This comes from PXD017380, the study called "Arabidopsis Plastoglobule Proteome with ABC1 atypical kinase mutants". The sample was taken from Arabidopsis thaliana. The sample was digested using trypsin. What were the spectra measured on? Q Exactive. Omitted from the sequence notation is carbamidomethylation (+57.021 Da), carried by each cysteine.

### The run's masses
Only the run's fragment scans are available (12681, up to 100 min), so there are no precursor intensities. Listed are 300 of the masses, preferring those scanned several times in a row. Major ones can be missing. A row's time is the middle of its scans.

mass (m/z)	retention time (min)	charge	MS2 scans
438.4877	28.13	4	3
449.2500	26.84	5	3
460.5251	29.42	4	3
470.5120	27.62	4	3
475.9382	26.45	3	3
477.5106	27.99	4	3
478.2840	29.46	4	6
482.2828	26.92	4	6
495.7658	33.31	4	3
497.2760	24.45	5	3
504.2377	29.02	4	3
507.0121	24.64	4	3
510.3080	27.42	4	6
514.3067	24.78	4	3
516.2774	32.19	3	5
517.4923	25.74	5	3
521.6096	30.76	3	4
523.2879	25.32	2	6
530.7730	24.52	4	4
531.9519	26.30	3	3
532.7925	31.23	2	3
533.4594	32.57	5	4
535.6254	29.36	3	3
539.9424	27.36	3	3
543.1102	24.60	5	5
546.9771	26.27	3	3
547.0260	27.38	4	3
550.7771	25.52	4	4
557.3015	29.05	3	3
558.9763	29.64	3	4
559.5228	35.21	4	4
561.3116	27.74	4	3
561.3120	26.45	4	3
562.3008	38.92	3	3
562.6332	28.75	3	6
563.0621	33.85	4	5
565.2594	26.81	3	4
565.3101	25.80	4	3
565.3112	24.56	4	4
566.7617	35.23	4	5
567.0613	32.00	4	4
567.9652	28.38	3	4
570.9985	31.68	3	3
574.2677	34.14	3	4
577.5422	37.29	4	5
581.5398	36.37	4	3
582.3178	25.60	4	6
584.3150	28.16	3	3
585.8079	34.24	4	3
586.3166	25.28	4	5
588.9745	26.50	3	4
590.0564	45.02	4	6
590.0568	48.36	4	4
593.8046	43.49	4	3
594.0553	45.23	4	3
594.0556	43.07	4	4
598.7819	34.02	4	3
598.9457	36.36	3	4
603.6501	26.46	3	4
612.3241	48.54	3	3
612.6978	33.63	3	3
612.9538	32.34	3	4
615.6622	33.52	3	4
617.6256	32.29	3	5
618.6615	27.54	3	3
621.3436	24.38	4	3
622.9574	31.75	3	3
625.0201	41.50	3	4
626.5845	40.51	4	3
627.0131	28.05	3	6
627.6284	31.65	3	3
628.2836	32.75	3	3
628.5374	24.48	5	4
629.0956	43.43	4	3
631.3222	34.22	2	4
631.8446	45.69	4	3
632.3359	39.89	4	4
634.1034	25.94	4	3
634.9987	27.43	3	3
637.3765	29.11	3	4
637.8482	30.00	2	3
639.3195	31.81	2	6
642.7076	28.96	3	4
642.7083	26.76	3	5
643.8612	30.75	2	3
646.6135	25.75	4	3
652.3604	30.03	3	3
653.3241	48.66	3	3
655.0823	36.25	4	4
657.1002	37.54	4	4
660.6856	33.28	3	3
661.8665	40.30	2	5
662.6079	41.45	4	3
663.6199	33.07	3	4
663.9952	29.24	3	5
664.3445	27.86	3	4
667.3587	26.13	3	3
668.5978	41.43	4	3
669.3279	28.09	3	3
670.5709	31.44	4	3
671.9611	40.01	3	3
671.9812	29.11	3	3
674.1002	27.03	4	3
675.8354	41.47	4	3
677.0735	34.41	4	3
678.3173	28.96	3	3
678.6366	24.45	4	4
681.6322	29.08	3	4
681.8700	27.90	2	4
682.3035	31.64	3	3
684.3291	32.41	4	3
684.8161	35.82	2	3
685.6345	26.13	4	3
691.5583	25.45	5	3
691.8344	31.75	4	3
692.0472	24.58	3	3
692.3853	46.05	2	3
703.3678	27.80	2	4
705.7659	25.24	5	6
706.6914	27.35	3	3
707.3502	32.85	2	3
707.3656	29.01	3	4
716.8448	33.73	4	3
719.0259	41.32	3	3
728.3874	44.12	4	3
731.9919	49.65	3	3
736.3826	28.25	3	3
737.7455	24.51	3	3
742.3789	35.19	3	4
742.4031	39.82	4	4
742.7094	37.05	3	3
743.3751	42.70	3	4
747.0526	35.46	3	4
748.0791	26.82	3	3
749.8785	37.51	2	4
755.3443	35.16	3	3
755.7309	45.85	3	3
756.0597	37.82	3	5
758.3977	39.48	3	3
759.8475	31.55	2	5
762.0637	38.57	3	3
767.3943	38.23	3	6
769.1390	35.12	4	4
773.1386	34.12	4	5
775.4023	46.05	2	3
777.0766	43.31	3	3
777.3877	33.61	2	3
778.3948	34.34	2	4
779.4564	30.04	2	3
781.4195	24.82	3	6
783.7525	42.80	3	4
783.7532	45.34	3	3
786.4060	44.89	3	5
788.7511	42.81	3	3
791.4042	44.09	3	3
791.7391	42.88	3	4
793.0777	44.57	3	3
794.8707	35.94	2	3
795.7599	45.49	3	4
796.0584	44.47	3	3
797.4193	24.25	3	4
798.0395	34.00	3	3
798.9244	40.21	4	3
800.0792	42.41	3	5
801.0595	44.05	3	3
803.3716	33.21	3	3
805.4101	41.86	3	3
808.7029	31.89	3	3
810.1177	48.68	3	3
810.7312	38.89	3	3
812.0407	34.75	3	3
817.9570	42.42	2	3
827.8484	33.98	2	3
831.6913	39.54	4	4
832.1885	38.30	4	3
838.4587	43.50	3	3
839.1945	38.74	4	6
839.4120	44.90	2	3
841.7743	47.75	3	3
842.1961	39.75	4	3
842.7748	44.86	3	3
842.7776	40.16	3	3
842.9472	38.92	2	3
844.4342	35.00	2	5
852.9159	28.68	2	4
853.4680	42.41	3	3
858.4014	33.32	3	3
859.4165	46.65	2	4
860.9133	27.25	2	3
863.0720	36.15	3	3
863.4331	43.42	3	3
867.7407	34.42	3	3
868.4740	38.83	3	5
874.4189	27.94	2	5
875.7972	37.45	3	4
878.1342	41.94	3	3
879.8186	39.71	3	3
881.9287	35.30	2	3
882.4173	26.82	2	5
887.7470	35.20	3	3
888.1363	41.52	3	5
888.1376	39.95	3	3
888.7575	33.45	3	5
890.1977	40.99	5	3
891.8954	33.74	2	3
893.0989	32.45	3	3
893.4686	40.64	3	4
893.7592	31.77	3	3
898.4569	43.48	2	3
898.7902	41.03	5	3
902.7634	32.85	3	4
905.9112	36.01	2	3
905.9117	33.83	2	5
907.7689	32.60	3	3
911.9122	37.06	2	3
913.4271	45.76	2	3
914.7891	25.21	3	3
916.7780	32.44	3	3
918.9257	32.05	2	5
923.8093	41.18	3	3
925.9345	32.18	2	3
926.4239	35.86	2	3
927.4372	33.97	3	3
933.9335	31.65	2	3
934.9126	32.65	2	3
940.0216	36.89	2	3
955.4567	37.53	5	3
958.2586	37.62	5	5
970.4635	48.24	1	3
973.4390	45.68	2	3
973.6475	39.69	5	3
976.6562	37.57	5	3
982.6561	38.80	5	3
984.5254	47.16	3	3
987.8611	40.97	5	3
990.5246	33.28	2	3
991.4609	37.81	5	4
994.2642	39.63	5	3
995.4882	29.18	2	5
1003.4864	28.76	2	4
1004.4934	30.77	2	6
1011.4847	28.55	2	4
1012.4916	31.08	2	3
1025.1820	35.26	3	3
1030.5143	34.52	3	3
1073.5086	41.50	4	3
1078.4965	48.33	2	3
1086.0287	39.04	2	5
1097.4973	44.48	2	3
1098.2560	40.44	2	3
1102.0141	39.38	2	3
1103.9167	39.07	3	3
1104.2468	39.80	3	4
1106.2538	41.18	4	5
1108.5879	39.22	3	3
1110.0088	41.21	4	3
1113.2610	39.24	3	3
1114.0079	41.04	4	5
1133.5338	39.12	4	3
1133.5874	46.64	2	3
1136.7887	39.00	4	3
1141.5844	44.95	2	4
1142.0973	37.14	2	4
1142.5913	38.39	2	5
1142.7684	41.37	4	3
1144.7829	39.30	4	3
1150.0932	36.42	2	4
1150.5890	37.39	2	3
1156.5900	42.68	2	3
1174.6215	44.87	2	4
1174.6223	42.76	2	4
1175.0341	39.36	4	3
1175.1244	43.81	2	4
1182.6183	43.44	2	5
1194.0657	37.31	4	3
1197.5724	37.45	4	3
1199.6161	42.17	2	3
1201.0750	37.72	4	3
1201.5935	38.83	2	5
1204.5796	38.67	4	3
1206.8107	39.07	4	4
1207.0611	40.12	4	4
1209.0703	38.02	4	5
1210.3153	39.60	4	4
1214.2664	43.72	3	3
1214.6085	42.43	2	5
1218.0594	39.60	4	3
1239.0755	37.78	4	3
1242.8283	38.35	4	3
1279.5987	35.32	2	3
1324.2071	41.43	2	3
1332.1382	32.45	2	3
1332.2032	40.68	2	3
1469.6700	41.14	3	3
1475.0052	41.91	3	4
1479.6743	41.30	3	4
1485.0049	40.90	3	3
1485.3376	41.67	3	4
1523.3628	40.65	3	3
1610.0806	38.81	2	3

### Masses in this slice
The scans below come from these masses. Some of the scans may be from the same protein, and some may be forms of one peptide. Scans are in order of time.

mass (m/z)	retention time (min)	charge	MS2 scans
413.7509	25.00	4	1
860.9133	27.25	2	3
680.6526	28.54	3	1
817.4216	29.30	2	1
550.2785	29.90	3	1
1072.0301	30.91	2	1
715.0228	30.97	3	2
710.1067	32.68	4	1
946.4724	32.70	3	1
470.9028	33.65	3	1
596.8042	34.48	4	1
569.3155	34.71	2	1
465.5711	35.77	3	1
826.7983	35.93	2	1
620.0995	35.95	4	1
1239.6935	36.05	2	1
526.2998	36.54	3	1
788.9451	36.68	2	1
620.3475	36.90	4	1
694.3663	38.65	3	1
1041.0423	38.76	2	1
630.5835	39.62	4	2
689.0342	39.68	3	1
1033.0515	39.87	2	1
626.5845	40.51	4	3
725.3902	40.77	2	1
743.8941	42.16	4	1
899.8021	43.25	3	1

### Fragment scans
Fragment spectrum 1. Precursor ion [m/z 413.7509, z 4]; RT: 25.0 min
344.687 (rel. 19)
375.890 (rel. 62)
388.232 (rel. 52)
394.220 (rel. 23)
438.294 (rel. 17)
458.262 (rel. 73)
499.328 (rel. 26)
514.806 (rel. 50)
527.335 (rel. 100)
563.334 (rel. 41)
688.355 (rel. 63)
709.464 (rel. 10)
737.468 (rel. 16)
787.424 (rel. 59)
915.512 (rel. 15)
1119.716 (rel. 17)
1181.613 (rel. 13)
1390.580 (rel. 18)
Interpretation: VRVTAPLKVYHVNR (highly likely)
Ion assignments: {"y3": 388.23, "y5": 688.36, "y6": 787.42, "y6(2+)": 394.22, "y7": 915.51, "y7(2+)": 458.26, "y8(2+)": 514.81, "y9(2+)": 563.33, "y9(3+)": 375.89, "b5": 527.34, "b7": 737.47}

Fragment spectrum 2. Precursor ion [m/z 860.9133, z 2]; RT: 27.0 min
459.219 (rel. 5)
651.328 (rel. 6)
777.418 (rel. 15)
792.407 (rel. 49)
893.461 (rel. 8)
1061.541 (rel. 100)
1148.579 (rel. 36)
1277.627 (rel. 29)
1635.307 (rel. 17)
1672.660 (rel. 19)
Interpretation: LNTDESPATP[Oxidation]GQYGVR (less likely)
Ion assignments: {"y7": 792.41, "y8": 893.46, "y10": 1061.54, "y11": 1148.58, "y12": 1277.63}

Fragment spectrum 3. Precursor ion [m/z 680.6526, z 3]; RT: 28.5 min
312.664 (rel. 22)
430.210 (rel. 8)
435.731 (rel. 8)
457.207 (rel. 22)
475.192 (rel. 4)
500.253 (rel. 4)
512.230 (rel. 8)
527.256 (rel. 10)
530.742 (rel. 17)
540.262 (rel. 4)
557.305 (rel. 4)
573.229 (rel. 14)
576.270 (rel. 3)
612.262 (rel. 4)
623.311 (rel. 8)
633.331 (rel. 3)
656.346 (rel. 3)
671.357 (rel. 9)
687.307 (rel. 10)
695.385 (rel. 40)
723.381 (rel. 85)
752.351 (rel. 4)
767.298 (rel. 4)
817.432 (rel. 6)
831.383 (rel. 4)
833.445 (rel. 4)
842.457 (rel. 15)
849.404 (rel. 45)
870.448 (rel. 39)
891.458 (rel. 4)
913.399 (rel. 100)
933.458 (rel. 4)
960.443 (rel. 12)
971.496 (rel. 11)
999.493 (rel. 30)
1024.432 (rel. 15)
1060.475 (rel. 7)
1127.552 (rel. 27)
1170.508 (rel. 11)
Interpretation: SREGPPVFEQPEM[Oxidation]TYEK (almost certain)
Ion assignments: {"y4": 540.26, "y5": 687.31, "y7": 913.40, "y7(2+)": 457.21, "y9": 1170.51, "b4": 430.21, "b5": 527.26, "b6(2+)": 312.66, "b7": 723.38, "b8": 870.45, "b8(2+)": 435.73, "b9": 999.49, "b9(2+)": 500.25, "b10": 1127.55, "y5-64": 623.31, "y6-64": 752.35, "y7-64": 849.40, "y8-17": 1024.43, "y8-18(2+)": 512.23, "a7": 695.39, "a8": 842.46, "a9": 971.50, "internal-PEM[Oxidation]T": 475.19, "internal-PEM[Oxidation]TYE": 767.30}

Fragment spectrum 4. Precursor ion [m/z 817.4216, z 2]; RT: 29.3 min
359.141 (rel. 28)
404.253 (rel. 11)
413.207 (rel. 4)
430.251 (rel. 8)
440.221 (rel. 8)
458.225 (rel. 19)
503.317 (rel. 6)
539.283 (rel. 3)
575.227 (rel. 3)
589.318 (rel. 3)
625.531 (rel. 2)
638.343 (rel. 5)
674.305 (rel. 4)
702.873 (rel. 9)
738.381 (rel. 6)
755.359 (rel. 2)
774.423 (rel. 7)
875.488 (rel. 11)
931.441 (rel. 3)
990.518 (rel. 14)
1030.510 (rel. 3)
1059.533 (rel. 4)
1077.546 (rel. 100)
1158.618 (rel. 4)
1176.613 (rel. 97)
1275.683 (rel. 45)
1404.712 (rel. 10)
Interpretation: SAAEVVSDTAEAVKEK (almost certain)
Ion assignments: {"y3": 404.25, "y4": 503.32, "y7": 774.42, "y8": 875.49, "y9": 990.52, "y10": 1077.55, "y10(2+)": 539.28, "y11": 1176.61, "y12": 1275.68, "y12(2+)": 638.34, "y13": 1404.71, "y13(2+)": 702.87, "y14(2+)": 738.38, "b5": 458.23, "b10": 931.44, "y10-18": 1059.53, "y11-18": 1158.62, "b5-18": 440.22}

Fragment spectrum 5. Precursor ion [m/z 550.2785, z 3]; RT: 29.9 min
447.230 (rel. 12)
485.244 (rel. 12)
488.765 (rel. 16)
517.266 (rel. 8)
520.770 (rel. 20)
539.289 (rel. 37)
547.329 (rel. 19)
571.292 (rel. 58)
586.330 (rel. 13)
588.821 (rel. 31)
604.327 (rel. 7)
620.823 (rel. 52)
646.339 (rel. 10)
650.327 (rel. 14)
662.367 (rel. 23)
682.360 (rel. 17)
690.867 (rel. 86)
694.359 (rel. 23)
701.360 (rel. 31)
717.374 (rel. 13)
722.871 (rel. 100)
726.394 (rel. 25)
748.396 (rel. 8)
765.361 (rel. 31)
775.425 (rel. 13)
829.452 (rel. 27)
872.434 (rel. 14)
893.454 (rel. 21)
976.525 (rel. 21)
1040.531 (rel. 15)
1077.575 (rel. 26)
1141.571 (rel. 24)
Interpretation: GFGFVTFKDEKAM[Oxidation]R (almost certain)
Ion assignments: {"y5": 650.33, "y6": 765.36, "y7": 893.45, "y7(2+)": 447.23, "y8": 1040.53, "y8(2+)": 520.77, "y9": 1141.57, "y9(2+)": 571.29, "y10(2+)": 620.82, "y11(2+)": 694.36, "y12(2+)": 722.87, "y5-64": 586.33, "y6-64": 701.36, "y7-64": 829.45, "y8-64": 976.53, "y8-64(2+)": 488.77, "y9-64": 1077.58, "y9-64(2+)": 539.29, "y12-64(2+)": 690.87}

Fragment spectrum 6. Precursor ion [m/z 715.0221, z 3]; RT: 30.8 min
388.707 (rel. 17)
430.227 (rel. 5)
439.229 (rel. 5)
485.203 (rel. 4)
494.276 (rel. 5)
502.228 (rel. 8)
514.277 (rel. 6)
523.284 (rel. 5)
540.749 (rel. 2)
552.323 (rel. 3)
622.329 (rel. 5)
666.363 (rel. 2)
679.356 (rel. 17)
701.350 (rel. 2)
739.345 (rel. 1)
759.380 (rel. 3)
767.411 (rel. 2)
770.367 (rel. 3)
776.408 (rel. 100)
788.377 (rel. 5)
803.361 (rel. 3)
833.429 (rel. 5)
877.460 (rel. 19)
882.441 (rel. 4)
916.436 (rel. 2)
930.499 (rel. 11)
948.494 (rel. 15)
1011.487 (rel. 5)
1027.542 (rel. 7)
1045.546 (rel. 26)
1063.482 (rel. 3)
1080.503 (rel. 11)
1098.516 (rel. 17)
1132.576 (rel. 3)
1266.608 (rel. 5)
Interpretation: FYKLNTDESPATPGQYGVR (almost certain)
Ion assignments: {"y4": 494.28, "y5": 622.33, "y6": 679.36, "y7": 776.41, "y7(2+)": 388.71, "y8": 877.46, "y9": 948.49, "y10": 1045.55, "y10(2+)": 523.28, "y11": 1132.58, "y14(2+)": 739.35, "b4": 552.32, "b5": 666.36, "b6": 767.41, "b7": 882.44, "b8": 1011.49, "b9": 1098.52, "b11": 1266.61, "y7-17": 759.38, "y8-18(2+)": 430.23, "y10-18": 1027.54, "y10-18(2+)": 514.28, "b9-18": 1080.50, "b9-18(2+)": 540.75}

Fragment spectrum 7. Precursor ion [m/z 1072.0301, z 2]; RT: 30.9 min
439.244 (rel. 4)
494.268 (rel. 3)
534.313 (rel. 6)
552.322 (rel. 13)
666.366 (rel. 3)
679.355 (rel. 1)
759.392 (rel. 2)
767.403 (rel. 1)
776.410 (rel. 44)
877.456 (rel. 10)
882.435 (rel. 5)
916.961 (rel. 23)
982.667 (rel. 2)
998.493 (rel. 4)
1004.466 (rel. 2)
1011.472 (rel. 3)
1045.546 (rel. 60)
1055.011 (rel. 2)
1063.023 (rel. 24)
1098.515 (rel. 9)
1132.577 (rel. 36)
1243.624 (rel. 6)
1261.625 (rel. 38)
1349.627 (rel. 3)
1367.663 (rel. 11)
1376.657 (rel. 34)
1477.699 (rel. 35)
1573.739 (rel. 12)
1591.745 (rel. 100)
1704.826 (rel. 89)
The same neutral mass as scan 6, in a different charge state and at about the same time. Shared peaks include scan 6's b8, b9, y4, y6, y7, y8, y10 and y11.
Interpretation: FYKLNTDESPATPGQYGVR (almost certain)
Ion assignments: {"y4": 494.27, "y6": 679.36, "y7": 776.41, "y8": 877.46, "y10": 1045.55, "y11": 1132.58, "y12": 1261.63, "y13": 1376.66, "y14": 1477.70, "y15": 1591.75, "y16": 1704.83, "y17(2+)": 916.96, "y18(2+)": 998.49, "b4": 552.32, "b5": 666.37, "b6": 767.40, "b7": 882.44, "b8": 1011.47, "b9": 1098.52, "b12": 1367.66, "y7-17": 759.39, "y12-18": 1243.62, "y15-18": 1573.74, "b4-18": 534.31, "b12-18": 1349.63, "parent-18(2+)": 1063.02}

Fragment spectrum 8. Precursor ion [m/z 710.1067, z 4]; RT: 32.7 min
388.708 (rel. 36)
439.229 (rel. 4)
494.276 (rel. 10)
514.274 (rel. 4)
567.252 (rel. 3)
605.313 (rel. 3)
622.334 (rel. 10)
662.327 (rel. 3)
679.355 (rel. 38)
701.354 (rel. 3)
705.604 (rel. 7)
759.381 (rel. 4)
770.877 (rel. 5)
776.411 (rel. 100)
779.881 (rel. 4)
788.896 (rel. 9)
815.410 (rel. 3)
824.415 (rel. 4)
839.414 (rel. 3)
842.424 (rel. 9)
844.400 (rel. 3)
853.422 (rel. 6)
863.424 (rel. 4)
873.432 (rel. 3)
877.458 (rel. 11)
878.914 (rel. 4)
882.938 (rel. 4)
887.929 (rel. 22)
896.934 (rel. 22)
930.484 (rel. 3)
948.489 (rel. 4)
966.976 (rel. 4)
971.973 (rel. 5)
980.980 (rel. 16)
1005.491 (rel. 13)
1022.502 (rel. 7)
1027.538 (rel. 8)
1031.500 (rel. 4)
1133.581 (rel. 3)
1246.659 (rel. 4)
Relative to scan 7, the neutral mass is about 694.35 Da heavier. Shared peaks include scan 7's y4, y6, y7 and y8. Shifted by that mass: scan 7's b4 to 1246.66 (b10 here).
Interpretation: YAGQFKFYKLNTDESPATPGQYGVR (almost certain)
Ion assignments: {"y4": 494.28, "y5": 622.33, "y6": 679.36, "y7": 776.41, "y7(2+)": 388.71, "y8": 877.46, "y8(2+)": 439.23, "y9": 948.49, "b5": 567.25, "b7": 842.42, "b8": 1005.49, "b9": 1133.58, "b10": 1246.66, "b13(2+)": 788.90, "b14(2+)": 853.42, "b15(2+)": 896.93, "b17(2+)": 980.98, "b18(2+)": 1031.50, "y5-17": 605.31, "y6-17": 662.33, "y7-17": 759.38, "y9-18": 930.48, "y10-18": 1027.54, "y10-18(2+)": 514.27, "b7-18": 824.42, "b13-18(2+)": 779.88, "b14-18(2+)": 844.40, "b15-18(2+)": 887.93, "b17-18(2+)": 971.97, "b18-18(2+)": 1022.50, "parent-18(4+)": 705.60}

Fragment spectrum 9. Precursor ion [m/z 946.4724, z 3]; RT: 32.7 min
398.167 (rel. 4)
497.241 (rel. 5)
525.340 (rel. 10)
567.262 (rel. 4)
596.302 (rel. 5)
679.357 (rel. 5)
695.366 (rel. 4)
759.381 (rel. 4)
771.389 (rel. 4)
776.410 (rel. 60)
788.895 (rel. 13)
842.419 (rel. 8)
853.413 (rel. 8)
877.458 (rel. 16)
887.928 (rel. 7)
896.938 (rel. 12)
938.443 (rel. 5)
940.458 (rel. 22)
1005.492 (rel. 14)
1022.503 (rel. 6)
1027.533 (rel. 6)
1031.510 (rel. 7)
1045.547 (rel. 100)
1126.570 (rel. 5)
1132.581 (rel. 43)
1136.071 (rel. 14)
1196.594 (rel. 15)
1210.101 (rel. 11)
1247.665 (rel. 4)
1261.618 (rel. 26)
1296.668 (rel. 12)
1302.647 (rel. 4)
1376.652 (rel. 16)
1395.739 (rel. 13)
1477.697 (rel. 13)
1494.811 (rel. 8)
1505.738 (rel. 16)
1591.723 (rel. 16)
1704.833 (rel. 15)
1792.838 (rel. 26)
The same neutral mass as scan 8, in a different charge state and at about the same time. The peaks in common include scan 8's b8, b13(2+), b14(2+), b15(2+), b18(2+), y6, y7 and y8.
Interpretation: YAGQFKFYKLNTDESPATPGQYGVR (almost certain)
Ion assignments: {"y6": 679.36, "y7": 776.41, "y8": 877.46, "y10": 1045.55, "y11": 1132.58, "y12": 1261.62, "y13": 1376.65, "y14": 1477.70, "y15": 1591.72, "y16": 1704.83, "y20(2+)": 1136.07, "b5": 567.26, "b6": 695.37, "b7": 842.42, "b8": 1005.49, "b13(2+)": 788.90, "b14(2+)": 853.41, "b15": 1792.84, "b15(2+)": 896.94, "b18(2+)": 1031.51, "y7-17": 759.38, "y10-18": 1027.53, "b15-18(2+)": 887.93, "b18-18(2+)": 1022.50, "parent-18(3+)": 940.46}

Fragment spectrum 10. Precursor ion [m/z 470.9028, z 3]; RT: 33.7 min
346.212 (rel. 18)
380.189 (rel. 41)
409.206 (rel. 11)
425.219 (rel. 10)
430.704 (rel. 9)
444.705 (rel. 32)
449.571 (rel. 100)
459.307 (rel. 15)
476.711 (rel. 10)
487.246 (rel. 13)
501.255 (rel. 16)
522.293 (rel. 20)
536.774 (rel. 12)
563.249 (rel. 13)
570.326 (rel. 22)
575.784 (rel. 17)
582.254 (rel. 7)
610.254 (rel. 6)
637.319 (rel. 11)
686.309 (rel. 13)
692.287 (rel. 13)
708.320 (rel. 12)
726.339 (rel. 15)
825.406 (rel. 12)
Interpretation: M[Oxidation]IDPIVNELAQK, carrying an aluminium ion in place of three protons (+23.958 Da) at an undetermined site (less likely)
Ion assignments: {"y3": 346.21, "y6": 726.34, "y7": 825.41, "y10(2+)": 575.78, "y6-18": 708.32, "b4-64": 409.21, "b5-64": 522.29, "parent-64(3+)": 449.57}

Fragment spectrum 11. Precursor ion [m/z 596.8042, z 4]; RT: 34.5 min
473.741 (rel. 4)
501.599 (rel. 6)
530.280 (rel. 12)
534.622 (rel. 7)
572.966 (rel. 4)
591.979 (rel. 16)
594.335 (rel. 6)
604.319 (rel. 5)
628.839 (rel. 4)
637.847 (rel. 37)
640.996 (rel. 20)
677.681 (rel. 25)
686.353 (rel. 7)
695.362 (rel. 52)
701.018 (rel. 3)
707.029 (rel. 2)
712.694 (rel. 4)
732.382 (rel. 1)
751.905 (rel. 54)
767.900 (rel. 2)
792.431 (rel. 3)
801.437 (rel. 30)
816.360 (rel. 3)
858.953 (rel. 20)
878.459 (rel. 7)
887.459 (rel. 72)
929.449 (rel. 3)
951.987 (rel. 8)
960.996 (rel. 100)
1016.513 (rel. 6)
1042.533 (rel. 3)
Interpretation: TFSQFGDVIDSKIINDRESGR (almost certain)
Ion assignments: {"y5": 604.32, "y8(2+)": 473.74, "y9(2+)": 530.28, "y10(2+)": 594.34, "y11(2+)": 637.85, "y12(2+)": 695.36, "y13(2+)": 751.91, "y13(3+)": 501.60, "y14(2+)": 801.44, "y14(3+)": 534.62, "y15(2+)": 858.95, "y15(3+)": 572.97, "y16(2+)": 887.46, "y16(3+)": 591.98, "y17(2+)": 961.00, "y17(3+)": 641.00, "y19(3+)": 712.69, "y7-17": 816.36, "y8-17": 929.45, "y9-17": 1042.53, "y11-18(2+)": 628.84, "y12-18(2+)": 686.35, "y14-18(2+)": 792.43, "y16-18(2+)": 878.46, "y17-18(2+)": 951.99, "y18-17(2+)": 1016.51, "b14-17(2+)": 767.90}

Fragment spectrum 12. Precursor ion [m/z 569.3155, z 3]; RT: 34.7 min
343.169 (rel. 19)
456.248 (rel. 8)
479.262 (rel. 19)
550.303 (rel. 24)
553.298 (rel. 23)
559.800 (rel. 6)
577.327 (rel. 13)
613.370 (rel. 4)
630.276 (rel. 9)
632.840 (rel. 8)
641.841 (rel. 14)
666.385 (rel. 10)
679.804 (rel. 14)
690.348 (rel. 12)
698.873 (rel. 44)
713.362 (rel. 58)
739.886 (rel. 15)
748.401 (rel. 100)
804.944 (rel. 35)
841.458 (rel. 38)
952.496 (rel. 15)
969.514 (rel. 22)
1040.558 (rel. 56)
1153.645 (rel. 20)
Interpretation: PIVNELAQKYAGQFK (almost certain)
Ion assignments: {"y4": 479.26, "y5": 550.30, "y6": 713.36, "y7": 841.46, "y8": 969.51, "y9": 1040.56, "y10": 1153.65, "y10(2+)": 577.33, "y11(2+)": 641.84, "y12(2+)": 698.87, "y13(2+)": 748.40, "y14(2+)": 804.94, "b5": 553.30, "b6": 666.39, "y8-17": 952.50, "y11-18(2+)": 632.84, "y12-17(2+)": 690.35, "y13-17(2+)": 739.89, "internal-IVNE": 456.25}

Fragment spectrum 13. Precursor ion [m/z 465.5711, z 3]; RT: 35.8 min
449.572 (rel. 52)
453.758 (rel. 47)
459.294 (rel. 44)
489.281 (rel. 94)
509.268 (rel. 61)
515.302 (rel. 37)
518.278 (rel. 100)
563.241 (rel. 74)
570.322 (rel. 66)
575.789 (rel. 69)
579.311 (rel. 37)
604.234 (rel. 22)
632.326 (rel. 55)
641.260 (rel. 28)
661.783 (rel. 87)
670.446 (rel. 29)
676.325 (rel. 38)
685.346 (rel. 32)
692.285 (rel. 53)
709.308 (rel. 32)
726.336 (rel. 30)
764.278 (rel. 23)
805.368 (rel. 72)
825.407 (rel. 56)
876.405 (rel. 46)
Interpretation: MIDPIVNELAQK plus an aluminium ion in place of three protons (+23.958 Da), site not determined (highly likely)
Ion assignments: {"y4": 459.29, "y6": 726.34, "y7": 825.41, "y9(2+)": 518.28, "y10(2+)": 575.79, "y11(2+)": 632.33, "y6-17": 709.31, "y9-18(2+)": 509.27}

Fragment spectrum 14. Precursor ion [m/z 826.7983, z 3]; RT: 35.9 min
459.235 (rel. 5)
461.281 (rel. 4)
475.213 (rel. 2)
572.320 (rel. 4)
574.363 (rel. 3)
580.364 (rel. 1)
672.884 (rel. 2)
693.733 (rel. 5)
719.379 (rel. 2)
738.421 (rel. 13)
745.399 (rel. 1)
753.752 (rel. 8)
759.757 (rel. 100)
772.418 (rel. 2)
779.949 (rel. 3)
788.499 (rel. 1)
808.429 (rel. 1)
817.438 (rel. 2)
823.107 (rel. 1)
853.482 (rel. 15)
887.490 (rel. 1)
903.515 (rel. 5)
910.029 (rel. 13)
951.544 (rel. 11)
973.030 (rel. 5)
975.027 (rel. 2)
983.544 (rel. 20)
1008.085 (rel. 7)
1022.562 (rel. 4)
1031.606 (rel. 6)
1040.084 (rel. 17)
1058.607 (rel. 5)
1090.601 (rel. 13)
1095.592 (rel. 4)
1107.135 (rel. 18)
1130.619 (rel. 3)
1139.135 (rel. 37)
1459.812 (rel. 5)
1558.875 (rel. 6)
Interpretation: SIPTIM[Oxidation]IFVNGEKKDTIIGAVSK via the M+1 peak (almost certain)
Ion assignments: {"y6": 574.36, "y8": 788.50, "y9": 903.52, "y10": 1031.61, "y11(2+)": 580.36, "y14": 1459.81, "y15": 1558.88, "y15(2+)": 779.95, "y16(2+)": 853.48, "y17(2+)": 910.03, "y18(2+)": 983.54, "y19(2+)": 1040.08, "y20(2+)": 1090.60, "y21(2+)": 1139.14, "y21(3+)": 759.76, "b7": 772.42, "y18-64(2+)": 951.54, "y18-17(2+)": 975.03, "y19-64(2+)": 1008.09, "y20-64(2+)": 1058.61, "y21-64(2+)": 1107.14, "y21-17(2+)": 1130.62, "internal-PTIM[Oxidation]IF": 719.38}

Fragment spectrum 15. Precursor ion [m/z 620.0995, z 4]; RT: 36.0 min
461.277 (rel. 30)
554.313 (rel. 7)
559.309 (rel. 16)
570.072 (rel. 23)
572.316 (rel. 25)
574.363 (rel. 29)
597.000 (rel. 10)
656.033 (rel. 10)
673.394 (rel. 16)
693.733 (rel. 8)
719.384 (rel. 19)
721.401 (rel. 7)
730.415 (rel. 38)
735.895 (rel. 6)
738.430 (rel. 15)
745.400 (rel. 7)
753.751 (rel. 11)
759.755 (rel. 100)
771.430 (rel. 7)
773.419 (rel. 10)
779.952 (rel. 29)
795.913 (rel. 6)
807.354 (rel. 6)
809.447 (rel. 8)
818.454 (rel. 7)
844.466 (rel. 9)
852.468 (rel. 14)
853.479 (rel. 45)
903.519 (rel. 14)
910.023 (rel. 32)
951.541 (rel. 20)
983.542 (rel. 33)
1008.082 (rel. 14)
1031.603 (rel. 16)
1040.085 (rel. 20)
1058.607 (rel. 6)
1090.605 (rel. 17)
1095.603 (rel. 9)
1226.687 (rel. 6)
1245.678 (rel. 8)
Interpretation: SIPTIM[Oxidation]IFVNGEKKDTIIGAVSK (almost certain)
Ion assignments: {"y5": 461.28, "y6": 574.36, "y9": 903.52, "y10": 1031.60, "y13(2+)": 673.39, "y14(2+)": 730.42, "y15(2+)": 779.95, "y16(2+)": 853.48, "y17(2+)": 910.02, "y18(2+)": 983.54, "y18(3+)": 656.03, "y19(2+)": 1040.09, "y19(3+)": 693.73, "y20(2+)": 1090.61, "y21(3+)": 759.76, "y21(4+)": 570.07, "y14-18(2+)": 721.40, "y15-17(2+)": 771.43, "y16-18(2+)": 844.47, "y18-64(2+)": 951.54, "y19-64(2+)": 1008.08, "y20-64(2+)": 1058.61, "internal-PTIM[Oxidation]I": 572.32, "internal-PTIM[Oxidation]IF": 719.38}

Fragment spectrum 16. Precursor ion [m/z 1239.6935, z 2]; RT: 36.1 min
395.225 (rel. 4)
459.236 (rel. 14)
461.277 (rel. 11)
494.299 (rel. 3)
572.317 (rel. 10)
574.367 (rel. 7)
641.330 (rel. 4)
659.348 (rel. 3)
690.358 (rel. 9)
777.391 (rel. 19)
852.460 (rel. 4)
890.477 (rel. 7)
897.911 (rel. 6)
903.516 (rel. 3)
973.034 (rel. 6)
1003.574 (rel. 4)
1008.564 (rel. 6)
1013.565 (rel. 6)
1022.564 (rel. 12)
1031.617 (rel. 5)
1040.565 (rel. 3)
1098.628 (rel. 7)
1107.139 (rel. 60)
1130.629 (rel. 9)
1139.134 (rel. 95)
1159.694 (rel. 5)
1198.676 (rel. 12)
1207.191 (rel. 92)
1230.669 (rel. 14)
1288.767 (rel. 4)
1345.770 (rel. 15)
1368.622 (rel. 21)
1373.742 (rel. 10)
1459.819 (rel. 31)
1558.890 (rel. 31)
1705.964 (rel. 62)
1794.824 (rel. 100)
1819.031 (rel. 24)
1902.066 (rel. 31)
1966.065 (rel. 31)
Interpretation: SIPTIM[Oxidation]IFVNGEKKDTIIGAVSK via the M+1 peak (almost certain)
Ion assignments: {"y5": 461.28, "y6": 574.37, "y9": 903.52, "y10": 1031.62, "y11": 1159.69, "y12": 1288.77, "y13": 1345.77, "y14": 1459.82, "y15": 1558.89, "y16": 1705.96, "y17": 1819.03, "y18": 1966.07, "y21(2+)": 1139.13, "b6": 659.35, "y21-64(2+)": 1107.14, "y21-17(2+)": 1130.63, "b5-18": 494.30, "b6-18": 641.33, "parent-64(2+)": 1207.19, "parent-17(2+)": 1230.67, "internal-PTIM[Oxidation]I": 572.32}

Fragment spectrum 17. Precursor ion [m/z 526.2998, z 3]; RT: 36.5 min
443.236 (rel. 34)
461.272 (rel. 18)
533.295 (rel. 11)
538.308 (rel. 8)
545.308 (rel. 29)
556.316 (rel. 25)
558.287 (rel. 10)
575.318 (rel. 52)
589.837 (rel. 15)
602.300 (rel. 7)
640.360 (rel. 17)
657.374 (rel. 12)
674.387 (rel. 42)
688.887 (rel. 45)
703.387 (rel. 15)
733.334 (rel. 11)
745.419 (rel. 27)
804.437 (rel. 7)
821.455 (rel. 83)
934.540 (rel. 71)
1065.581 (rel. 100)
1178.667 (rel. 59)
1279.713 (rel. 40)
Compared with scan 15, the neutral mass is about 900.49 Da lighter. Moved by the same mass, divided by the ion's charge: scan 15's y18(2+) to 533.30 (y9(2+) here), y19(2+) to 589.84 (y10(2+) here), y20(2+) to 640.36 (y11(2+) here).
Interpretation: SIPTIMIFVNGEKK (almost certain)
Ion assignments: {"y4": 461.27, "y5": 575.32, "y6": 674.39, "y7": 821.46, "y8": 934.54, "y9": 1065.58, "y9(2+)": 533.30, "y10": 1178.67, "y10(2+)": 589.84, "y11": 1279.71, "y11(2+)": 640.36, "y12(2+)": 688.89, "y5-17": 558.29, "y7-17": 804.44, "internal-PTIM": 443.24, "internal-PTIMI": 556.32, "internal-PTIMIF": 703.39}

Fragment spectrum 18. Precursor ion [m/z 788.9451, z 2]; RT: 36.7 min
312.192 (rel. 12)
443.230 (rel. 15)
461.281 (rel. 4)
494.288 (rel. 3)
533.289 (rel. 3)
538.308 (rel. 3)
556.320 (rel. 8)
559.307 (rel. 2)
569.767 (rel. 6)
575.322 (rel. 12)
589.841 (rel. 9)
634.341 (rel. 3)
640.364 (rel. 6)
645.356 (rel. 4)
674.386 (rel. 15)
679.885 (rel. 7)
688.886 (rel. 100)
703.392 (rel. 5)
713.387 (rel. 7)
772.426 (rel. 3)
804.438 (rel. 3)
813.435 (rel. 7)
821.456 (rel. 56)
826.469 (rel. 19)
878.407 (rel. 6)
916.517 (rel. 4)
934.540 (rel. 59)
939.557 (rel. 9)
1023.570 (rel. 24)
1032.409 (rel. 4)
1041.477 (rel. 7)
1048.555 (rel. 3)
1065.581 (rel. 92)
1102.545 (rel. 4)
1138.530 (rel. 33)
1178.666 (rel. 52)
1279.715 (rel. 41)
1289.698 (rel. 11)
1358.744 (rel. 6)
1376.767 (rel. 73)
Same neutral mass as scan 17, at another charge and at about the same time. The peaks in common include that scan's y8, y9, y9(2+), y10, y10(2+), y11, y11(2+) and y12(2+).
Interpretation: SIPTIMIFVNGEKK (almost certain)
Ion assignments: {"y5": 575.32, "y6": 674.39, "y7": 821.46, "y8": 934.54, "y9": 1065.58, "y9(2+)": 533.29, "y10": 1178.67, "y10(2+)": 589.84, "y11": 1279.72, "y11(2+)": 640.36, "y12": 1376.77, "y12(2+)": 688.89, "y9-17": 1048.56, "y12-18(2+)": 679.89, "internal-IPT": 312.19, "internal-PTIMI": 556.32, "internal-PTIMIF": 703.39}
Likely interfering peptide: KLTESPGLINSSPYEDGWMIK (3+, m/z 789.07): b5 559.31, y5 634.34, b7 713.39, b8 826.47, y7 878.41, b9 939.56, y8 1041.48, y9 1138.53

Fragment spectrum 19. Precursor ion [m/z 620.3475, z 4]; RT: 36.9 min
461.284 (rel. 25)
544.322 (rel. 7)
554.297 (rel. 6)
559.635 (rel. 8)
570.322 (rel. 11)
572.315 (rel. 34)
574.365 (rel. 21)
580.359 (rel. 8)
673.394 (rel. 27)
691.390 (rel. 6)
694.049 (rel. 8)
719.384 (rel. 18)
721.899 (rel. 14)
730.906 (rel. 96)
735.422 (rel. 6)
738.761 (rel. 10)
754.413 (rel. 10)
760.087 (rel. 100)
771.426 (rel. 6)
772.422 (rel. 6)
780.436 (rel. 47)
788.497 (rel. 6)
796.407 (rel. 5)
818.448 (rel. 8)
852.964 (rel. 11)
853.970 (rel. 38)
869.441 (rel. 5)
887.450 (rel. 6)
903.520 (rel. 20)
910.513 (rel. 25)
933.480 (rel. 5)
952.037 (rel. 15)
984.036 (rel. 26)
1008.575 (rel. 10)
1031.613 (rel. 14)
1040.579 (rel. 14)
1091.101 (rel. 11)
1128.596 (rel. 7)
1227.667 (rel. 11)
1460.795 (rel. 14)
Compared with scan 15, this peptide measures about 0.99 Da heavier. Shared peaks include scan 15's y6, y9, y10 and y13(2+). Moved by the same mass, divided by the ion's charge: scan 15's y14(2+) to 730.91, y15(2+) to 780.44, y16(2+) to 853.97, y17(2+) to 910.51, y18(2+) to 984.04.
Interpretation: SIPTIM[Oxidation]IFVN[Deamidated]GEKKDTIIGAVSK (almost certain)
Ion assignments: {"y6": 574.37, "y8": 788.50, "y9": 903.52, "y10": 1031.61, "y11(2+)": 580.36, "y13(2+)": 673.39, "y14": 1460.80, "y14(2+)": 730.91, "y15(2+)": 780.44, "y16(2+)": 853.97, "y17(2+)": 910.51, "y18(2+)": 984.04, "y19(2+)": 1040.58, "y19(3+)": 694.05, "y20(2+)": 1091.10, "y21(3+)": 760.09, "b7": 772.42, "y14-18(2+)": 721.90, "y15-18(2+)": 771.43, "y18-64(2+)": 952.04, "y19-64(2+)": 1008.58, "b7-18": 754.41, "b16-18(2+)": 887.45, "internal-PTIM[Oxidation]I": 572.32, "internal-PTIM[Oxidation]IF": 719.38}

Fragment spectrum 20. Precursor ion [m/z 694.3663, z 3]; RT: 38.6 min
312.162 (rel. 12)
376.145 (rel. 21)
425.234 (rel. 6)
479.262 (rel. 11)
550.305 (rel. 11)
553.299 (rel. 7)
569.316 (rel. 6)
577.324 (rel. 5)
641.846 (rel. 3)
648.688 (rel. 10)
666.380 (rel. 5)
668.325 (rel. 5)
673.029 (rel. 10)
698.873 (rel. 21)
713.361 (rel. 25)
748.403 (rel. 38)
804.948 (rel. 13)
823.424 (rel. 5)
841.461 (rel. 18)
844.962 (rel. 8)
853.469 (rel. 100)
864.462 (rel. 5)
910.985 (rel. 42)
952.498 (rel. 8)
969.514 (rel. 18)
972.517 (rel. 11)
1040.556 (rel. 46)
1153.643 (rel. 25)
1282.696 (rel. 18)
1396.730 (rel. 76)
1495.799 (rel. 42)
Compared with scan 12, the neutral mass is about 375.15 Da heavier. Recurring here: that scan's y8, y9, y10, y10(2+), y11(2+), y12(2+), y13(2+) and y14(2+).
Interpretation: M[Oxidation]IDPIVNELAQKYAGQFK (almost certain)
Ion assignments: {"y4": 479.26, "y5": 550.31, "y6": 713.36, "y7": 841.46, "y8": 969.51, "y9": 1040.56, "y10": 1153.64, "y10(2+)": 577.32, "y11": 1282.70, "y11(2+)": 641.85, "y12": 1396.73, "y12(2+)": 698.87, "y13": 1495.80, "y13(2+)": 748.40, "y14(2+)": 804.95, "y15(2+)": 853.47, "y15(3+)": 569.32, "y16(2+)": 910.99, "y8-17": 952.50, "y15-17(2+)": 844.96, "parent-64(3+)": 673.03, "internal-PIVNE": 553.30}

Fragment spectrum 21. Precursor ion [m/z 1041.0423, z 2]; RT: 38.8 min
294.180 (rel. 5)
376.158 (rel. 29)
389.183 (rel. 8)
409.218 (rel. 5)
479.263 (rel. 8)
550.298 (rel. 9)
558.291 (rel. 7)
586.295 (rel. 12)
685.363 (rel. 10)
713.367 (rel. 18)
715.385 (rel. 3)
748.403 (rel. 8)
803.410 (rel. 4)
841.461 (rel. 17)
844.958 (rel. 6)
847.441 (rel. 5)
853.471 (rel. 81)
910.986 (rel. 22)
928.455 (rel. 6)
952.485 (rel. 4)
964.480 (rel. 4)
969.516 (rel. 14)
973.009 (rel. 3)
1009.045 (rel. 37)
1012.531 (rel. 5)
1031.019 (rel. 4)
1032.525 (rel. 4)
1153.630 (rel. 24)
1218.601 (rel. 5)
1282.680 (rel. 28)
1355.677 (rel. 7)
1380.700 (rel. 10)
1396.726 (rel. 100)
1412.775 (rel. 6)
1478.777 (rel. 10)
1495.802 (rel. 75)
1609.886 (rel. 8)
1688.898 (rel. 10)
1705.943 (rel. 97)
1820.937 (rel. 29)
Same neutral mass as scan 20, in a different charge state and at about the same time. The peaks in common include scan 20's y8, y10, y11, y12, y13, y13(2+), y15(2+) and y16(2+).
Interpretation: M[Oxidation]IDPIVNELAQKYAGQFK (almost certain)
Ion assignments: {"y2": 294.18, "y4": 479.26, "y5": 550.30, "y6": 713.37, "y7": 841.46, "y8": 969.52, "y10": 1153.63, "y11": 1282.68, "y12": 1396.73, "y13": 1495.80, "y13(2+)": 748.40, "y15": 1705.94, "y15(2+)": 853.47, "y16": 1820.94, "y16(2+)": 910.99, "b3": 376.16, "b5": 586.30, "b6": 685.36, "b8": 928.46, "y8-17": 952.49, "y13-17": 1478.78, "y15-17": 1688.90, "y15-17(2+)": 844.96, "parent-64(2+)": 1009.05, "parent-17(2+)": 1032.53}

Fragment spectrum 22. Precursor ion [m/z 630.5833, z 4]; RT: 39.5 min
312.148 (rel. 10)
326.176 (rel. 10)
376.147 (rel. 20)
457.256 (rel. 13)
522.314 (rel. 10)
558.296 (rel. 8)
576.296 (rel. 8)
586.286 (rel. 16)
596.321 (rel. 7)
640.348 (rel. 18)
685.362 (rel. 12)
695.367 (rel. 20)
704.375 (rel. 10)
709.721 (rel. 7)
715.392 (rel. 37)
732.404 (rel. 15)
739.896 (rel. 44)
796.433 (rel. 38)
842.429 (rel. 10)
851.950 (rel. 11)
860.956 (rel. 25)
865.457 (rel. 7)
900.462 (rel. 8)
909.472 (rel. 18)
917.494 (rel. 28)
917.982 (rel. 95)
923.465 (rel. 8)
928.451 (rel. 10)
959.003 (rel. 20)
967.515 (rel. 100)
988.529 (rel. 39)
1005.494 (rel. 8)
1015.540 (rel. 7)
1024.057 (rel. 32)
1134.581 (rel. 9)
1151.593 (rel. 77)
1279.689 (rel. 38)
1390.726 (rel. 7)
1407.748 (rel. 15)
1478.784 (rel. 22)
Compared with scan 20, this peptide measures about 438.23 Da heavier. Shifted by that mass: scan 20's y4 to 917.49 (y7 here), y5 to 988.53 (y8 here), y6 to 1151.59 (y9 here), y7 to 1279.69 (y10 here), y8 to 1407.75 (y11 here).
Interpretation: M[Oxidation]IDPIVNELAQKYAGQFKFYK (almost certain)
Ion assignments: {"y5": 732.40, "y7": 917.49, "y8": 988.53, "y9": 1151.59, "y9(2+)": 576.30, "y10": 1279.69, "y10(2+)": 640.35, "y11": 1407.75, "y11(2+)": 704.38, "y12": 1478.78, "y12(2+)": 739.90, "y13(2+)": 796.43, "y14(2+)": 860.96, "y15(2+)": 917.98, "y16(2+)": 967.52, "y17(2+)": 1024.06, "y18(3+)": 715.39, "b6": 685.36, "b8": 928.45, "y7-17": 900.46, "y11-17": 1390.73, "y14-18(2+)": 851.95, "y15-17(2+)": 909.47, "y16-17(2+)": 959.00, "y17-17(2+)": 1015.54}

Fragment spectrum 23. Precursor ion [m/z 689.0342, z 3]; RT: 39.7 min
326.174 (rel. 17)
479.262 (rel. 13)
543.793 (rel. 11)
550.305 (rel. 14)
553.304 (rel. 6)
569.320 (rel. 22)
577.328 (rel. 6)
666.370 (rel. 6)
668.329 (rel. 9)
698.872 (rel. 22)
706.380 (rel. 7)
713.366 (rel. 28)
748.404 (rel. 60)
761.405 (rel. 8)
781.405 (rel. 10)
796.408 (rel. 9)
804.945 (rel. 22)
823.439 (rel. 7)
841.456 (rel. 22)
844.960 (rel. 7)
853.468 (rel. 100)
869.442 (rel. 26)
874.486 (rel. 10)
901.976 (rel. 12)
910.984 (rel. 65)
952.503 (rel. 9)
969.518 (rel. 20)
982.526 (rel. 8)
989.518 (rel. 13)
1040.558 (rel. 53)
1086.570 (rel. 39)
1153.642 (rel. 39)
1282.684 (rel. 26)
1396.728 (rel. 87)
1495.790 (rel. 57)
Against scan 21, the neutral mass is about 15.99 Da lighter. Recurring here: that scan's y8, y10, y11, y12, y13, y13(2+), y15(2+) and y16(2+).
Interpretation: MIDPIVNELAQKYAGQFK (almost certain)
Ion assignments: {"y4": 479.26, "y5": 550.31, "y6": 713.37, "y7": 841.46, "y8": 969.52, "y9": 1040.56, "y10": 1153.64, "y10(2+)": 577.33, "y11": 1282.68, "y12": 1396.73, "y12(2+)": 698.87, "y13": 1495.79, "y13(2+)": 748.40, "y14(2+)": 804.95, "y15(2+)": 853.47, "y15(3+)": 569.32, "y16(2+)": 910.98, "y8-17": 952.50, "y15-17(2+)": 844.96, "y16-18(2+)": 901.98, "internal-IDP": 326.17, "internal-PIVNE": 553.30}

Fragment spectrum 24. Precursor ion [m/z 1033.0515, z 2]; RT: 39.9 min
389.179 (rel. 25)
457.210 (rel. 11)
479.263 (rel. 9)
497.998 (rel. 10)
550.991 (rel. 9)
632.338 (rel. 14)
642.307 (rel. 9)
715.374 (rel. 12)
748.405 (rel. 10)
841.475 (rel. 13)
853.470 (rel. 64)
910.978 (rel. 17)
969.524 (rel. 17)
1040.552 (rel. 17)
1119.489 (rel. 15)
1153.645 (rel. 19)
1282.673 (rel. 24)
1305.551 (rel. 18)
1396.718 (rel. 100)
The same neutral mass as scan 23, in a different charge state and at about the same time. Recurring here: scan 23's y8, y9, y10, y11, y12, y13(2+), y15(2+) and y16(2+).
Interpretation: MIDPIVNELAQKYAGQFK (almost certain)
Ion assignments: {"y4": 479.26, "y8": 969.52, "y9": 1040.55, "y10": 1153.65, "y11": 1282.67, "y12": 1396.72, "y13(2+)": 748.41, "y15(2+)": 853.47, "y16(2+)": 910.98, "b4": 457.21}

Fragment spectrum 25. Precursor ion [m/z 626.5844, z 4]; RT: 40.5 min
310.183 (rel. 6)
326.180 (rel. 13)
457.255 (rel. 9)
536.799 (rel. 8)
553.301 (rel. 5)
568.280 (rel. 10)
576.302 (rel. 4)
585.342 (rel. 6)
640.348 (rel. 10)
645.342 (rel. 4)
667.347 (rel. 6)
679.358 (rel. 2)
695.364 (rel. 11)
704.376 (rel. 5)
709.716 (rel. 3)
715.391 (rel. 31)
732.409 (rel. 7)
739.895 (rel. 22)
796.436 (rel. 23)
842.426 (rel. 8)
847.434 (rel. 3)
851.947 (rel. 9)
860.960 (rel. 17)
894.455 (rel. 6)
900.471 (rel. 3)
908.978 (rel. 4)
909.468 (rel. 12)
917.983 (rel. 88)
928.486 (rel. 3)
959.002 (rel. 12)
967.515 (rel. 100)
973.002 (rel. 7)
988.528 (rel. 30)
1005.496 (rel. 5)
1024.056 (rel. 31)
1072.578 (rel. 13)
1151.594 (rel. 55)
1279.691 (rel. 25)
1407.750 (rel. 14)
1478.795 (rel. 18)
Relative to scan 22, the neutral mass is about 16.00 Da lighter. The peaks in common include that scan's y11(2+), y12, y12(2+), y13(2+), y14(2+), y15(2+), y16(2+) and y18(3+).
Interpretation: MIDPIVNELAQKYAGQFKFYK (almost certain)
Ion assignments: {"y4": 585.34, "y5": 732.41, "y8": 988.53, "y9": 1151.59, "y9(2+)": 576.30, "y10": 1279.69, "y10(2+)": 640.35, "y11": 1407.75, "y11(2+)": 704.38, "y12": 1478.80, "y12(2+)": 739.90, "y13(2+)": 796.44, "y14(2+)": 860.96, "y15(2+)": 917.98, "y16(2+)": 967.52, "y16(3+)": 645.34, "y18(2+)": 1072.58, "y18(3+)": 715.39, "y18(4+)": 536.80, "b18(2+)": 1024.06, "y7-17": 900.47, "y14-18(2+)": 851.95, "y15-18(2+)": 908.98, "y15-17(2+)": 909.47, "y16-17(2+)": 959.00, "b8-18": 894.46, "internal-PIVNE": 553.30}

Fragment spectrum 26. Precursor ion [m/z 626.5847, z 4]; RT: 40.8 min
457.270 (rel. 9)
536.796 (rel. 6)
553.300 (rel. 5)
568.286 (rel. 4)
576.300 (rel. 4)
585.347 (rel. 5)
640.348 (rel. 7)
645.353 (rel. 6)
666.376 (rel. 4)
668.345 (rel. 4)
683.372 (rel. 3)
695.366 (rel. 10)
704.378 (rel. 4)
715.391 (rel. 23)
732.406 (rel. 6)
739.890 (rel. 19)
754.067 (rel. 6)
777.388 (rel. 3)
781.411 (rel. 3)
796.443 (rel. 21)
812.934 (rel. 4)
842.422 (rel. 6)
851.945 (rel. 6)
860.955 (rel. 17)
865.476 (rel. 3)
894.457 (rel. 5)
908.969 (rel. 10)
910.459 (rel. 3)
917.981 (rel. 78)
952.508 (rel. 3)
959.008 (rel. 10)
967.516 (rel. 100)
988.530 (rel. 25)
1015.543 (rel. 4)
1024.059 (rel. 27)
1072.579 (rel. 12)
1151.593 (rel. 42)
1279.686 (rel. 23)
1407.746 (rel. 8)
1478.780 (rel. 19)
Same precursor as scan 25 and at about the same time. The peaks in common include that scan's y13(2+), y14(2+), y15(2+), y16(2+), y16(3+), y18(2+), y18(3+) and y18(4+).
Interpretation: MIDPIVNELAQKYAGQFKFYK (almost certain)
Ion assignments: {"y4": 585.35, "y5": 732.41, "y8": 988.53, "y9": 1151.59, "y9(2+)": 576.30, "y10": 1279.69, "y10(2+)": 640.35, "y11": 1407.75, "y11(2+)": 704.38, "y12": 1478.78, "y12(2+)": 739.89, "y13(2+)": 796.44, "y14(2+)": 860.96, "y15(2+)": 917.98, "y16(2+)": 967.52, "y16(3+)": 645.35, "y17(2+)": 1024.06, "y18(2+)": 1072.58, "y18(3+)": 715.39, "y18(4+)": 536.80, "y15-18(2+)": 908.97, "y16-17(2+)": 959.01, "internal-PIVNE": 553.30}

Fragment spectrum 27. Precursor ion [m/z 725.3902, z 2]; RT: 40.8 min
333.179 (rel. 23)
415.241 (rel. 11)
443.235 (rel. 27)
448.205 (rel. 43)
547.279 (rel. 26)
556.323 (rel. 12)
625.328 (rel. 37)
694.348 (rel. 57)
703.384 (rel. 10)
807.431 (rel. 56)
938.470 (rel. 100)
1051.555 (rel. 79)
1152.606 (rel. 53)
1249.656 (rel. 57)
Against scan 18, the neutral mass is about 127.11 Da lighter. Shifted by that mass: that scan's y5 to 448.21 (y4 here), y6 to 547.28 (y5 here), y7 to 694.35 (y6 here), y8 to 807.43 (y7 here), y9 to 938.47 (y8 here).
Interpretation: SIPTIMIFVN[Deamidated]GEK (almost certain)
Ion assignments: {"y3": 333.18, "y4": 448.21, "y5": 547.28, "y6": 694.35, "y7": 807.43, "y8": 938.47, "y9": 1051.56, "y10": 1152.61, "y11": 1249.66, "y11(2+)": 625.33, "internal-PTIM": 443.24, "internal-PTIMI": 556.32}

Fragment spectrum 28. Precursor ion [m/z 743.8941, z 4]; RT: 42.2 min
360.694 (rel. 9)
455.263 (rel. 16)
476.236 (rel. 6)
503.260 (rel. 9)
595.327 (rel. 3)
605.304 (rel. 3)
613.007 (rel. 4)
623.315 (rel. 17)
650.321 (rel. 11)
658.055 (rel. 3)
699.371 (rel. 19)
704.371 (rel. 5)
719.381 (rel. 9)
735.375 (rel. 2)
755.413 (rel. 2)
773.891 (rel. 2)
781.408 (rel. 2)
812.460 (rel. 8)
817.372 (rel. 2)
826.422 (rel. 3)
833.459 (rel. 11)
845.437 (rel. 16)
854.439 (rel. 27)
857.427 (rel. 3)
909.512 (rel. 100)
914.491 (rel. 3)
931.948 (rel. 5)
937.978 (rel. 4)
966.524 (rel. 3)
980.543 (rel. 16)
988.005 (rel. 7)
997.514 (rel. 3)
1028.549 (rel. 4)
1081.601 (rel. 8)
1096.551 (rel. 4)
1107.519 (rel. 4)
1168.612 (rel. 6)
Interpretation: FKAEFPIFDKVDVNGPSTAPIYEFLK (highly likely)
Ion assignments: {"y5": 699.37, "y6": 812.46, "y7": 909.51, "y7(2+)": 455.26, "y9": 1081.60, "y10": 1168.61, "b5": 623.32, "b6(2+)": 360.69, "b7": 833.46, "b8": 980.54, "b12(2+)": 719.38, "b15(2+)": 854.44, "b5-18": 605.30, "b15-18(2+)": 845.44, "b17-17(2+)": 937.98, "b18-18(2+)": 988.01, "a5": 595.33, "internal-PIYEF": 650.32}

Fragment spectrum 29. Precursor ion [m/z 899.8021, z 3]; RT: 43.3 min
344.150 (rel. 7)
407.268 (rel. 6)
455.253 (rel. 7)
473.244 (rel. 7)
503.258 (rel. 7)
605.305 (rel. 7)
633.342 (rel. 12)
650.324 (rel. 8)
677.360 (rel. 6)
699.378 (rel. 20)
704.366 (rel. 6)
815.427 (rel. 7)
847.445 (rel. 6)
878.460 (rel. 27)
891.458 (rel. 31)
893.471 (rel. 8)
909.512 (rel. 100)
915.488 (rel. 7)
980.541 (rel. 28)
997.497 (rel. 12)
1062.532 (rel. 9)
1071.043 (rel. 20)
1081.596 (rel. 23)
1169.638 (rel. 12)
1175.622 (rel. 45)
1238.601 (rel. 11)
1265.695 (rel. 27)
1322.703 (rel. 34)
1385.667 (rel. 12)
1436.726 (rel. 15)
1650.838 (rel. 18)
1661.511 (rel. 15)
Compared with scan 28, the neutral mass is about 275.16 Da lighter. The peaks in common include that scan's y5, y7, y7(2+) and y9.
Interpretation: AEFPIFDKVDVNGPSTAPIYEFLK (highly likely)
Ion assignments: {"y3": 407.27, "y5": 699.38, "y7": 909.51, "y7(2+)": 455.25, "y8": 980.54, "y9": 1081.60, "y11": 1265.70, "y11(2+)": 633.34, "y12": 1322.70, "y13": 1436.73, "y15": 1650.84, "y21(2+)": 1175.62, "internal-PIFD": 473.24, "internal-PIYEF": 650.32}

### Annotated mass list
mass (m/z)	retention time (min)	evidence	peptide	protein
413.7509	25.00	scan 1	VRVTAPLKVYHVNR	FTRA1
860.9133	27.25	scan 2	LNTDESPATP[Oxidation]GQYGVR (only a guess)	At1g03680, if the peptide is right
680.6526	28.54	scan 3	SREGPPVFEQPEM[Oxidation]TYEK	RCA
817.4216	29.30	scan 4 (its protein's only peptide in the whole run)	SAAEVVSDTAEAVKEK	hypothetical protein (A0A654EBA5) (rests on one peptide)
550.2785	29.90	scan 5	GFGFVTFKDEKAM[Oxidation]R	RBG8
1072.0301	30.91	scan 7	FYKLNTDESPATPGQYGVR	At1g03680
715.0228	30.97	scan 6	FYKLNTDESPATPGQYGVR	At1g03680
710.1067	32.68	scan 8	YAGQFKFYKLNTDESPATPGQYGVR	At1g03680
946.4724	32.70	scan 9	YAGQFKFYKLNTDESPATPGQYGVR	At1g03680
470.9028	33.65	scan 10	M[Oxidation]IDPIVNELAQK and an aluminium ion in place of three protons (+23.958 Da), position not fixed by the fragments (only a guess)	At1g03680, if the peptide is right
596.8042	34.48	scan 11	TFSQFGDVIDSKIINDRESGR	RBG8
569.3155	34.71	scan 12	PIVNELAQKYAGQFK	At1g03680
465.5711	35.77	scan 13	MIDPIVNELAQK plus an aluminium ion in place of three protons (+23.958 Da), site not determined	At1g03680
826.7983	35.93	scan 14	SIPTIM[Oxidation]IFVNGEKKDTIIGAVSK via the M+1 peak	At1g03680
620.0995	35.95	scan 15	SIPTIM[Oxidation]IFVNGEKKDTIIGAVSK	At1g03680
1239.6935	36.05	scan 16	SIPTIM[Oxidation]IFVNGEKKDTIIGAVSK via the M+1 peak	At1g03680
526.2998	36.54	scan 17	SIPTIMIFVNGEKK	At1g03680
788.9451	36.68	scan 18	SIPTIMIFVNGEKK	At1g03680
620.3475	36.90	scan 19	SIPTIM[Oxidation]IFVN[Deamidated]GEKKDTIIGAVSK	At1g03680
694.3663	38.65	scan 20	M[Oxidation]IDPIVNELAQKYAGQFK	At1g03680
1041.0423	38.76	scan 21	M[Oxidation]IDPIVNELAQKYAGQFK	At1g03680
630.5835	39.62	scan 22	M[Oxidation]IDPIVNELAQKYAGQFKFYK	At1g03680
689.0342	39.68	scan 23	MIDPIVNELAQKYAGQFK	At1g03680
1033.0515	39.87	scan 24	MIDPIVNELAQKYAGQFK	At1g03680
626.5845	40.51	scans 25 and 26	MIDPIVNELAQKYAGQFKFYK	At1g03680
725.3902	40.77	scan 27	SIPTIMIFVN[Deamidated]GEK	At1g03680
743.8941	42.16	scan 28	FKAEFPIFDKVDVNGPSTAPIYEFLK	GPX1
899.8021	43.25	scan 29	AEFPIFDKVDVNGPSTAPIYEFLK	GPX1

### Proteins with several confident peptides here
- Scans 5 and 11: 2 peptides of Glycine-rich RNA-binding protein 8 (RBG8, Q03251). These scans cover residues 25-45 and 48-61 of its 169 residues.
- Scans 6, 7, 8, 9, 12, 13, 14, 15, 16, 17, 18, 19, 20, 21, 22, 23, 24, 25, 26 and 27: 9 peptides of Thioredoxin M1, chloroplastic (At1g03680, O48737). These scans cover residues 109-168 of its 179 residues. Scans 2 and 10 may belong here too.
- Scans 28 and 29: 2 peptides of Phospholipid hydroperoxide glutathione peroxidase 1, chloroplastic (GPX1, P52032). These scans cover residues 162-187 of its 236 residues.